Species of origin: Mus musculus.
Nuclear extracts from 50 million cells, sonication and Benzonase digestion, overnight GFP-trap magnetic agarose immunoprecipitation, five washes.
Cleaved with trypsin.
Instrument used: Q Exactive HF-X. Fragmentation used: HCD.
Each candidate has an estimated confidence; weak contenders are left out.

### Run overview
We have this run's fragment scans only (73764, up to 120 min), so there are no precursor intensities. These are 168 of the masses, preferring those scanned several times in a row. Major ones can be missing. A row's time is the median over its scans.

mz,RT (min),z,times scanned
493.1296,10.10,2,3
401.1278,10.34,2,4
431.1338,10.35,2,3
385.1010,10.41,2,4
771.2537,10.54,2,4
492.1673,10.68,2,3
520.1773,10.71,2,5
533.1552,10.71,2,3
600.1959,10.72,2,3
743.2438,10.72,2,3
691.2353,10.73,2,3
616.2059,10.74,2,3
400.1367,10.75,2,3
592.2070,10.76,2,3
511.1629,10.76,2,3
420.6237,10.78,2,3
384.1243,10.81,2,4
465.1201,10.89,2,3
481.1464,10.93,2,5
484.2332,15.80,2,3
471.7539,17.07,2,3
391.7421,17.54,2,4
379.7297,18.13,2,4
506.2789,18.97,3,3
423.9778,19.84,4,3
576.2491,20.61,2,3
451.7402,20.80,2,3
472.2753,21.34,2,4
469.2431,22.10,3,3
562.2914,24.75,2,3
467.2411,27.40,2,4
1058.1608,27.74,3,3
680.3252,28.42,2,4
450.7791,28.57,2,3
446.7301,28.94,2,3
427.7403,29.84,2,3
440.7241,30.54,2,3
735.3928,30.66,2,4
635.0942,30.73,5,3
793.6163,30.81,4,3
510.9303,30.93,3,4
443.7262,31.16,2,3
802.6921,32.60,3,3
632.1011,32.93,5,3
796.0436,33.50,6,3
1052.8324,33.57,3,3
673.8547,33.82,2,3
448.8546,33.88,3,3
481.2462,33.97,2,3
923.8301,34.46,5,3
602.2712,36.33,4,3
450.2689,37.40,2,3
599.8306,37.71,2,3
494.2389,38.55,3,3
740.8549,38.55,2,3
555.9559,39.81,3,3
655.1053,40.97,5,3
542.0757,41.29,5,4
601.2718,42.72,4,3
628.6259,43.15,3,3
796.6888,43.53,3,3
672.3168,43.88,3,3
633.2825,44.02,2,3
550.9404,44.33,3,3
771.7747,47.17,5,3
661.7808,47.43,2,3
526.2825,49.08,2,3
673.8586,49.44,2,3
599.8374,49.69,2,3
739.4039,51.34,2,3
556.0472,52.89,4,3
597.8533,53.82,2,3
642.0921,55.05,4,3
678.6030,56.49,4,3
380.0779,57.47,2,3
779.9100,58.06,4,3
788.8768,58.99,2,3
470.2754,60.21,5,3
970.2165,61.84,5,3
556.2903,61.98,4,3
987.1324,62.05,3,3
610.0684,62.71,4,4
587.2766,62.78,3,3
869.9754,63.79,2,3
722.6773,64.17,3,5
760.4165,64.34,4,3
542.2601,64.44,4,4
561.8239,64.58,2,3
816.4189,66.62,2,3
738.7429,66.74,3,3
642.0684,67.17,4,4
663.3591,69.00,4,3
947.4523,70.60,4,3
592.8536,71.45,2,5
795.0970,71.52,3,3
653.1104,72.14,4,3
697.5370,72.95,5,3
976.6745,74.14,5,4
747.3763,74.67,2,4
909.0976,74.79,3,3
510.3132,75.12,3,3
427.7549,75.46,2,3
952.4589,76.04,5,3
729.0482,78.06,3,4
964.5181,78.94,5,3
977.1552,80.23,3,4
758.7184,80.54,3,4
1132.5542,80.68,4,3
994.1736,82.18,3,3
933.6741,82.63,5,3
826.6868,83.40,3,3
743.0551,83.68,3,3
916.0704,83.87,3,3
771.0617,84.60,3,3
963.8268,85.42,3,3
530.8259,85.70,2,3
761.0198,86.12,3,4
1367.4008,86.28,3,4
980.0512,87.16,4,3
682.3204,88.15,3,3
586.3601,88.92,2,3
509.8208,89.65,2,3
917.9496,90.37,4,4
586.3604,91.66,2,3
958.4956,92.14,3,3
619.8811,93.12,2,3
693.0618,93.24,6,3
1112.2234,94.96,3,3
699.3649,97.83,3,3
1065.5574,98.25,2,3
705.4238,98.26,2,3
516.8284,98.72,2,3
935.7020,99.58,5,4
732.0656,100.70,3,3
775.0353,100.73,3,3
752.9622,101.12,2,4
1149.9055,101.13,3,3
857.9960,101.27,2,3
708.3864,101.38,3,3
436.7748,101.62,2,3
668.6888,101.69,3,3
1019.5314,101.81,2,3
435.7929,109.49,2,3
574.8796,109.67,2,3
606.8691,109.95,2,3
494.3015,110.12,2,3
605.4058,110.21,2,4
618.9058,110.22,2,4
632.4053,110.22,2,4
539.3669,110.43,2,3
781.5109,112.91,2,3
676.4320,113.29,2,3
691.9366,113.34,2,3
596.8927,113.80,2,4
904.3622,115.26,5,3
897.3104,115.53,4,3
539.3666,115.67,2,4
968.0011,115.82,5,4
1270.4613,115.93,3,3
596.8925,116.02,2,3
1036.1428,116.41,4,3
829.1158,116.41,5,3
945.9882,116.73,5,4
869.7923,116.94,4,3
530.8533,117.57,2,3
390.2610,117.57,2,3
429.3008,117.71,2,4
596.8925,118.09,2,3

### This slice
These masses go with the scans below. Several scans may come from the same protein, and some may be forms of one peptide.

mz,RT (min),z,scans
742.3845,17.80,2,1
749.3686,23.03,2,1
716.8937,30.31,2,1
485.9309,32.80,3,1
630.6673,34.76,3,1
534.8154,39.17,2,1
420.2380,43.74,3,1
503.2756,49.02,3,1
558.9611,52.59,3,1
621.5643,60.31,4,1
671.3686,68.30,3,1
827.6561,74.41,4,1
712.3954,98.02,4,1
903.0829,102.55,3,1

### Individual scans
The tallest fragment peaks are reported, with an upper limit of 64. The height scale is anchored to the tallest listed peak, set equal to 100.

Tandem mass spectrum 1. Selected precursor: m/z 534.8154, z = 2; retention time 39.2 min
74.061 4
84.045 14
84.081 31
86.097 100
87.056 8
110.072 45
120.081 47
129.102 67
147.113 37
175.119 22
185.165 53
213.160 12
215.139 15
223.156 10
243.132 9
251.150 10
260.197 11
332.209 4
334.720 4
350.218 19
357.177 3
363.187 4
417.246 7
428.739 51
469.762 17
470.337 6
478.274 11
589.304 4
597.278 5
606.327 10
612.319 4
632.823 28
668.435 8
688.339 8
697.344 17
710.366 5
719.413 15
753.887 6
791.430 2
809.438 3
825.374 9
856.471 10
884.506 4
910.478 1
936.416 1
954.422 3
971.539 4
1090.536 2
First choice: LVHIQSMLK - confident
Annotated peaks: imm(Q-NH3) at 84.045, imm(K-NH3) at 84.081, imm(L/I) at 86.097, imm(H) at 110.072, y(1)-H2O at 129.102, y(1) at 147.113, a(2) at 185.165, b(2) at 213.160, int(HI-CO) at 223.156, int(HI) at 251.150, y(2) at 260.197, b(3)-H2O at 332.209, b(3) at 350.218, y(7)^2+ at 428.739, y(8)-NH3^2+ at 469.762, y(4) at 478.274, y(5)-NH3 at 589.304, y(5) at 606.327, y(6) at 719.413, b(7)-H2O at 791.430, b(7) at 809.438, y(7) at 856.471

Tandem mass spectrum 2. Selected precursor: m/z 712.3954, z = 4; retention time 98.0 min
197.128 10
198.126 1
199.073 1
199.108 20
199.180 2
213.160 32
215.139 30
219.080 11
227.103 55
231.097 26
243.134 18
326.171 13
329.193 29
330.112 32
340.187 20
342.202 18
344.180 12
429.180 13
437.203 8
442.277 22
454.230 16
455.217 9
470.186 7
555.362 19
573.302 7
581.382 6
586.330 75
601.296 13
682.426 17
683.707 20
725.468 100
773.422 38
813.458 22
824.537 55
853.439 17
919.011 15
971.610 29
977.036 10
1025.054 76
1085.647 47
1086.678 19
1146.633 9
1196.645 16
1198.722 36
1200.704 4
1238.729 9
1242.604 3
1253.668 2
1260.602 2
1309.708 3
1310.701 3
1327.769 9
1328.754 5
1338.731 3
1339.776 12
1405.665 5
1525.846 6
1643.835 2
First choice: VLEITELPDGITRVEAEKLFGELFK - probable
Annotated peaks: b(2) at 213.160, b(3) at 342.202, y(18)^3+ at 683.707, y(16)^2+ at 919.011, y(18)^2+ at 1025.054, y(21)^2+ at 1196.645, y(11) at 1310.701

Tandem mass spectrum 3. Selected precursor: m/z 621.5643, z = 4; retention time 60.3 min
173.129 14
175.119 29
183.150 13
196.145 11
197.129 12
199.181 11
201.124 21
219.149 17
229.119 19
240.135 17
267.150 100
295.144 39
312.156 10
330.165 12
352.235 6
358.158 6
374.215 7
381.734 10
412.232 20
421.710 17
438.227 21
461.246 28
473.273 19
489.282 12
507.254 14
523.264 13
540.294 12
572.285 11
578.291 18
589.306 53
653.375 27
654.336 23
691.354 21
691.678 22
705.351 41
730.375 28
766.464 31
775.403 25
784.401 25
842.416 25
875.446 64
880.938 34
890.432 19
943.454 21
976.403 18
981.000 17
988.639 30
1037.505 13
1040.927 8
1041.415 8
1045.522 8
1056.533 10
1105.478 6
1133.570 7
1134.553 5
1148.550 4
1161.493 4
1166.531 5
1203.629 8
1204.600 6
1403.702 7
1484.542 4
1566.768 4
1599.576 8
First choice: FFVETVGHYSLFLTHSEKGER - confident
Annotated peaks: y(1) at 175.119, a(2) at 267.150, b(2) at 295.144, int(VET-H2O) at 312.156, int(VET) at 330.165, y(7)^2+ at 421.710, y(4) at 489.282, b(4) at 523.264, y(17)^3+ at 654.336, y(6) at 705.351, y(19)^3+ at 730.375, y(7) at 842.416, y(15)^2+ at 880.938, y(8) at 943.454, y(17)^2+ at 981.000, y(18)^2+ at 1045.522, y(9) at 1056.533, y(10) at 1203.629, y(12) at 1403.702, y(13) at 1566.768

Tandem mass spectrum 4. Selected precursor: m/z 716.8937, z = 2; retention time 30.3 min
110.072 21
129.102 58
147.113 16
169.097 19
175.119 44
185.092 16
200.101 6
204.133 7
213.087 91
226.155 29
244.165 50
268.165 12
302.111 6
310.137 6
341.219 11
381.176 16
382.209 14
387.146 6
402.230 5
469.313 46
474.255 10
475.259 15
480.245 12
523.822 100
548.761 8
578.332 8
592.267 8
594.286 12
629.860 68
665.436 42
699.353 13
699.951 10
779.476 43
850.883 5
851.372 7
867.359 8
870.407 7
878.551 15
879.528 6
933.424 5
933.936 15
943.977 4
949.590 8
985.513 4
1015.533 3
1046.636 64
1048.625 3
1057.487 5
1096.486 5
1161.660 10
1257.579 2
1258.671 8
First choice: SSPDPAVNPVPKPK - confident
Annotated peaks: y(1)-H2O at 129.102, y(1) at 147.113, int(PA) at 169.097, int(SP) at 185.092, int(PD) at 213.087, y(2)-H2O at 226.155, y(2) at 244.165, int(PAV) at 268.165, int(PDPA) at 381.176, int(PAVN) at 382.209, b(4) at 387.146, y(4) at 469.313, int(PDPAV) at 480.245, y(10)^2+ at 523.822, int(PAVNPV) at 578.332, int(PDPAVN) at 594.286, y(12)^2+ at 629.860, y(6) at 665.436, y(7) at 779.476, y(8) at 878.551, y(9) at 949.590, y(10) at 1046.636, y(11) at 1161.660

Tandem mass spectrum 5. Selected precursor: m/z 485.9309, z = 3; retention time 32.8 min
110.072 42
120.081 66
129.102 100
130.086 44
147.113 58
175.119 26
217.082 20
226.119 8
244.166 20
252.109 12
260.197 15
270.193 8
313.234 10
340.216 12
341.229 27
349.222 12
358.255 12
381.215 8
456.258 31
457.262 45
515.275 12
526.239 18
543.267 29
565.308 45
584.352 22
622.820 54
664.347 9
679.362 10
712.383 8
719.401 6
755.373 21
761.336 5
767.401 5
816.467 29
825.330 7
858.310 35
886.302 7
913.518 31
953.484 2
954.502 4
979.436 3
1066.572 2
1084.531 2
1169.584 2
First choice: KYNHPPMQLSLK - confident
Annotated peaks: imm(H) at 110.072, y(1)-H2O at 129.102, y(1)-NH3 at 130.086, y(1) at 147.113, y(2) at 260.197, y(8)^2+ at 457.262, a(4) at 515.275, b(4)-NH3 at 526.239, b(4) at 543.267, y(11)^2+ at 664.347, y(7) at 816.467, y(8) at 913.518, b(8)-NH3 at 979.436

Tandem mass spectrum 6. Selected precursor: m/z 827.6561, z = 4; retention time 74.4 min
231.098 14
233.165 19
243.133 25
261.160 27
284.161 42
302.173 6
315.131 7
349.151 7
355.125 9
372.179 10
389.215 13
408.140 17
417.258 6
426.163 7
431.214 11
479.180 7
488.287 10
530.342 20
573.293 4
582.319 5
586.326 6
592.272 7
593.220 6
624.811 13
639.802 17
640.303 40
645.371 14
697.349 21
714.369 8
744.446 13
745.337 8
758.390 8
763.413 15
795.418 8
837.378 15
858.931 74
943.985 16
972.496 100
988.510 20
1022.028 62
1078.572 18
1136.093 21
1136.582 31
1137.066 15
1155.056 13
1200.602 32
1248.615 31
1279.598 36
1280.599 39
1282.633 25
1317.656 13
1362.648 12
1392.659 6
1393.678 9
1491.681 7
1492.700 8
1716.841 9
First choice: STLEENAYEDIVGGLPKENPYEDVDLKNR - confident
Annotated peaks: int(LE) at 243.133, b(3)-H2O at 284.161, b(3) at 302.173, int(ENA) at 315.131, int(NAY) at 349.151, int(LEE) at 372.179, int(YED) at 408.140, y(3) at 417.258, b(4) at 431.214, int(AYED) at 479.180, y(4) at 530.342, y(10)^2+ at 624.811, y(5) at 645.371, y(6) at 744.446, b(7) at 745.337, y(14)^2+ at 858.931, y(16)^2+ at 943.985, y(17)^2+ at 972.496, y(8) at 988.510, y(18)^2+ at 1022.028, y(19)^2+ at 1078.572, y(20)^2+ at 1136.093, y(21)^2+ at 1200.602, y(10) at 1248.615, y(23)^2+ at 1317.656, y(11) at 1362.648, y(12) at 1491.681, y(14) at 1716.841

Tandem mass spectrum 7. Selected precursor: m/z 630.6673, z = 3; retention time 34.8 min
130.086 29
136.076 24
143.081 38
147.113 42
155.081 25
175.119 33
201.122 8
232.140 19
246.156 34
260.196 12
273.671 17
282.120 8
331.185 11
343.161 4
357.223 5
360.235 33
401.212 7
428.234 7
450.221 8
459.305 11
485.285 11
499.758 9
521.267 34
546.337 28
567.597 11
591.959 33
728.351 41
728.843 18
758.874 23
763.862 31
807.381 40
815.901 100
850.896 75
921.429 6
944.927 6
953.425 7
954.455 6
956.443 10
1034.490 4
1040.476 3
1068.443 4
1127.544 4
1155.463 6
First choice: SIRNPMRADSISTSNIK - probable
Annotated peaks: y(1)-NH3 at 130.086, y(1) at 147.113, b(2) at 201.122, y(2) at 260.196, b(3) at 357.223, b(7)^2+ at 428.234, b(9)^2+ at 521.267, b(14)^2+ at 758.874, b(15)-NH3^2+ at 807.381, b(15)^2+ at 815.901

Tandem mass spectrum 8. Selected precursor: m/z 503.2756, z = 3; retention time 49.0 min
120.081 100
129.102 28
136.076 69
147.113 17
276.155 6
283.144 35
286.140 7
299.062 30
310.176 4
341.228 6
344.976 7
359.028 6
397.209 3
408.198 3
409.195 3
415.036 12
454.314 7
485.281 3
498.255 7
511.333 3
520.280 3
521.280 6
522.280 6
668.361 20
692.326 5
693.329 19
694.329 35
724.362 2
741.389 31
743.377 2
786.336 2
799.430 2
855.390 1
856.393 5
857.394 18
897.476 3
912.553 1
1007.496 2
First choice: RALIGDDVGLTSYK - confident
Annotated peaks: y(1)-H2O at 129.102, imm(Y) at 136.076, y(1) at 147.113, int(IGD) at 286.140, y(2) at 310.176, b(3) at 341.228, y(3) at 397.209, b(4) at 454.314, y(4) at 498.255, b(5) at 511.333, y(6) at 668.361, b(7)-NH3 at 724.362, b(7) at 741.389, b(9) at 897.476

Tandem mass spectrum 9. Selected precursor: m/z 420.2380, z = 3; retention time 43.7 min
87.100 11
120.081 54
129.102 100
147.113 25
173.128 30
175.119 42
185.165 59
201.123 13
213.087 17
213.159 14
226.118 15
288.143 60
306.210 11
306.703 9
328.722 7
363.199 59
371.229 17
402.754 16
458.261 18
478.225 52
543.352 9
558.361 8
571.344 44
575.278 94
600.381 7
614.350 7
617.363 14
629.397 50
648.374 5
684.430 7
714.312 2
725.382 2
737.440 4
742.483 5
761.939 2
First choice: SLKELLPDTSR - confident
Annotated peaks: a(2) at 173.128, y(1) at 175.119, b(2) at 201.123, int(PD) at 213.087, y(5)^2+ at 288.143, y(3) at 363.199, int(LKE) at 371.229, b(4) at 458.261, y(4) at 478.225, a(5) at 543.352, b(5) at 571.344, y(5) at 575.278, b(6) at 684.430

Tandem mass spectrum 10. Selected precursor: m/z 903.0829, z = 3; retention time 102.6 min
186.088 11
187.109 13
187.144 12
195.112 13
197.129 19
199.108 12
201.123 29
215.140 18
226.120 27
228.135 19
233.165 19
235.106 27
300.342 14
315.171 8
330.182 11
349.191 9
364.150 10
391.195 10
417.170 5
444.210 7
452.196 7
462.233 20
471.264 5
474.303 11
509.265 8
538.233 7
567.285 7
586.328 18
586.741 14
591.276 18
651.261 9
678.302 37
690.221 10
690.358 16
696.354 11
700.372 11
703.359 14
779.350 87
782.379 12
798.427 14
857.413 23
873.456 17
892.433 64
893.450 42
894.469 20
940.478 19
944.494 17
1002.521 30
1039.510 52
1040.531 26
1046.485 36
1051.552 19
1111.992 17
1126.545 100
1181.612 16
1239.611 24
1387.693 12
First choice: DAKECVQECVSEFISFITSEASER - confident
Annotated peaks: b(3) at 315.171, int(SEF) at 364.150, y(3) at 391.195, b(4) at 444.210, b(8)^2+ at 452.196, y(4) at 462.233, y(5) at 591.276, y(6) at 678.302, y(7) at 779.350, y(8) at 892.433, y(9) at 1039.510, y(10) at 1126.545, y(11) at 1239.611

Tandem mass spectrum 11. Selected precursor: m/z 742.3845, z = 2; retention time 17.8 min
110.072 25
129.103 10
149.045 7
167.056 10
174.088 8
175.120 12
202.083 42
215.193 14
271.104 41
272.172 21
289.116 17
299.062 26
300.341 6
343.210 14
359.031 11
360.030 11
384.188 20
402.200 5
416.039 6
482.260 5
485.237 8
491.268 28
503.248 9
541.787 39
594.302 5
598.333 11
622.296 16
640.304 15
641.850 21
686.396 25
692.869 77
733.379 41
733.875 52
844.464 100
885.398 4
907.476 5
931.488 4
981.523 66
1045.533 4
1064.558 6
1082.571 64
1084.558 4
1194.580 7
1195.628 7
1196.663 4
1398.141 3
First choice: NSSITHGTGGTKAPR - confident
Annotated peaks: imm(H) at 110.072, a(2) at 174.088, y(1) at 175.120, b(2) at 202.083, b(3)-H2O at 271.104, y(2) at 272.172, b(3) at 289.116, y(3) at 343.210, b(4)-H2O at 384.188, b(4) at 402.200, y(10)-H2O^2+ at 482.260, b(5)-H2O at 485.237, y(10)^2+ at 491.268, b(5) at 503.248, y(11)^2+ at 541.787, y(12)^2+ at 598.333, b(6)-H2O at 622.296, b(6) at 640.304, y(13)^2+ at 641.850, y(7) at 686.396, p-H2O^2+ at 733.379, p-NH3^2+ at 733.875, y(9) at 844.464, y(10) at 981.523, y(11)-H2O at 1064.558, y(11) at 1082.571, b(13)-H2O at 1194.580

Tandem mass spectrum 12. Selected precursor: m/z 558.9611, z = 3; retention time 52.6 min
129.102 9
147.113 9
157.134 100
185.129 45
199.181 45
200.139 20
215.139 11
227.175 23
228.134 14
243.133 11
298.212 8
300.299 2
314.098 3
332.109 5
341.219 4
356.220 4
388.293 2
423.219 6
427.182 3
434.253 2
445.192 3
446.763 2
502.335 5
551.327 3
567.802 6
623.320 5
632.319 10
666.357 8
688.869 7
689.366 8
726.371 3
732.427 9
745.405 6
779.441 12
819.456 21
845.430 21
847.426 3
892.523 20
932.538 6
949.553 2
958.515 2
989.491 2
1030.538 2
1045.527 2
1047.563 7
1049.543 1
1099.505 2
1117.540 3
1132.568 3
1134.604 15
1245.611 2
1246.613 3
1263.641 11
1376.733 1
First choice: ALINMSSLPAQDKMR - confident
Annotated peaks: a(2) at 157.134, b(2) at 185.129, b(3) at 298.212, int(LIN) at 341.219, y(7)^2+ at 423.219, y(3) at 434.253, y(11)^2+ at 632.319, y(7) at 845.430, y(8) at 958.515, y(9) at 1045.527, y(10) at 1132.568, y(11)-H2O at 1245.611, y(11)-NH3 at 1246.613, y(11) at 1263.641
Looks chimeric with: AILLESDLSTENKLK, charge 3, m/z 558.65; its peaks: y(1) at 147.113, y(3) at 388.293, y(4) at 502.335, y(6) at 732.427, y(7) at 819.456, y(8) at 932.538, y(9) at 1047.563, y(10) at 1134.604, y(12) at 1376.733

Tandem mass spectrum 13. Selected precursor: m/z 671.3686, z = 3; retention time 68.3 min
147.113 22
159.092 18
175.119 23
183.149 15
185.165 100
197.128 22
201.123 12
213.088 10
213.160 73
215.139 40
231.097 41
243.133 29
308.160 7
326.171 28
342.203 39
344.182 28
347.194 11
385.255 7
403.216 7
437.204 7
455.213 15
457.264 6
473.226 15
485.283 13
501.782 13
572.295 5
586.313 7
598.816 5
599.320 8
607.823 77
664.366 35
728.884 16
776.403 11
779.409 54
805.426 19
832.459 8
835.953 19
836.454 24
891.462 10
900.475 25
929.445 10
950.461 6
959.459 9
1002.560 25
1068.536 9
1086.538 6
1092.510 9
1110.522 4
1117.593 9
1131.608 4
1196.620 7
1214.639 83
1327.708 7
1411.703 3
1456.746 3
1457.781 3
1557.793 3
Relative to scan 2, this peptide measures about 834.47 Da lighter. Shared peaks include scan 2's b(2) and b(3). Shifted by that mass, divided by the ion's charge: that scan's y(16)^2+ to 501.782 (y(9)^2+ here), y(18)^2+ to 607.823 (y(11)^2+ here), y(21)^2+ to 779.409 (y(14)^2+ here).
First choice: VLEITELPDGITRVEAEK - confident
Annotated peaks: y(1) at 147.113, a(2) at 185.165, int(IT-H2O) at 197.128, int(PD) at 213.088, b(2) at 213.160, int(IT) at 215.139, int(TE) at 231.097, int(LE) at 243.133, int(LPD) at 326.171, b(3) at 342.203, int(EIT) at 344.182, y(3) at 347.194, int(ELPD) at 455.213, int(LEIT) at 457.264, int(EITE) at 473.226, y(9)^2+ at 501.782, y(11)-H2O^2+ at 598.816, y(11)-H2O^2+ iso1 at 599.320, y(11)^2+ at 607.823, y(12)^2+ at 664.366, y(13)^2+ at 728.884, y(14)^2+ at 779.409, y(7) at 832.459, y(15)^2+ at 835.953, y(15)^2+ iso1 at 836.454, y(16)-H2O^2+ at 891.462, y(16)^2+ at 900.475, y(9) at 1002.560, y(10) at 1117.593, y(11)-H2O at 1196.620, y(11) at 1214.639

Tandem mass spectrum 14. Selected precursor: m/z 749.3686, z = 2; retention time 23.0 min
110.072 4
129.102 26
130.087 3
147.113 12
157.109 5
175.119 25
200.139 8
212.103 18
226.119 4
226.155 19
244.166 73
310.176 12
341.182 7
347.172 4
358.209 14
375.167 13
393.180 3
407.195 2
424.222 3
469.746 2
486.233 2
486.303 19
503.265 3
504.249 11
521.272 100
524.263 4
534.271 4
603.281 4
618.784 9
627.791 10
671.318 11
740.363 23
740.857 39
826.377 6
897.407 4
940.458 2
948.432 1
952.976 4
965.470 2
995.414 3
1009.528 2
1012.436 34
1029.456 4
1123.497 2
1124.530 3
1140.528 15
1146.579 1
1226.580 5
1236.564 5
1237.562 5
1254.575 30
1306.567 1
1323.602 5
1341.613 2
First choice: RTFEYEADKNPK - confident
Annotated peaks: y(1)-H2O at 129.102, y(1)-NH3 at 130.087, y(1) at 147.113, int(NP) at 212.103, y(2)-H2O at 226.155, y(2) at 244.166, y(3)-NH3 at 341.182, y(3) at 358.209, y(4) at 486.303, b(4) at 534.271, b(10)-H2O^2+ at 618.784, b(10)^2+ at 627.791, y(11)^2+ at 671.318, p-H2O^2+ at 740.363, p-NH3^2+ at 740.857, b(6) at 826.377, b(7) at 897.407, b(8)-NH3 at 995.414, b(8) at 1012.436, b(9)-NH3 at 1123.497, b(9) at 1140.528, a(10) at 1226.580, b(10)-H2O at 1236.564, b(10)-H2O iso1 at 1237.562, b(10) at 1254.575

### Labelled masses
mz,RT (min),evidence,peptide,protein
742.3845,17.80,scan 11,NSSITHGTGGTKAPR,Dennd2b
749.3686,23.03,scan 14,RTFEYEADKNPK,Dennd2b
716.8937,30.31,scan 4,SSPDPAVNPVPKPK,Dennd2b
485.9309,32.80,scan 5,KYNHPPMQLSLK,Dennd2b
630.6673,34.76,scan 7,SIRNPMRADSISTSNIK,Ncbp3
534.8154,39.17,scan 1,LVHIQSMLK,Dennd2b
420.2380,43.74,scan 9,SLKELLPDTSR,Ncbp3
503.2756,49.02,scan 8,RALIGDDVGLTSYK,Ncbp3
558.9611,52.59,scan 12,ALINMSSLPAQDKMR,Ncbp3
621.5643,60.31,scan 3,FFVETVGHYSLFLTHSEKGER,Dennd2b
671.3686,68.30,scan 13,VLEITELPDGITRVEAEK,R3hdm1
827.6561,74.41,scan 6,STLEENAYEDIVGGLPKENPYEDVDLKNR,Dennd2b
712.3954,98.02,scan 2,VLEITELPDGITRVEAEKLFGELFK,R3hdm1
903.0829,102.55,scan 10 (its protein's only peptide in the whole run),DAKECVQECVSEFISFITSEASER,Nfyb (rests on one peptide)

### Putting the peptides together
- Scans 1, 3, 4, 5, 6, 11 and 14: 7 peptides of DENN domain-containing protein 2B (Dennd2b, Q924W7). These scans cover residues 8-22, 375-400, 478-506, 533-544, 665-673 and 1030-1050 of its 1134 residues.
- Scans 2 and 13: 2 peptides of R3H domain containing 1 (R3hdm1, E9Q9Q2). These scans cover residues 1020-1044 of its 1135 residues.
- Scans 7, 8, 9 and 12: 4 peptides of Nuclear cap-binding protein subunit 3 (Ncbp3, Q8BZR9). These scans cover residues 55-65, 174-188, 316-329 and 430-446 of its 615 residues.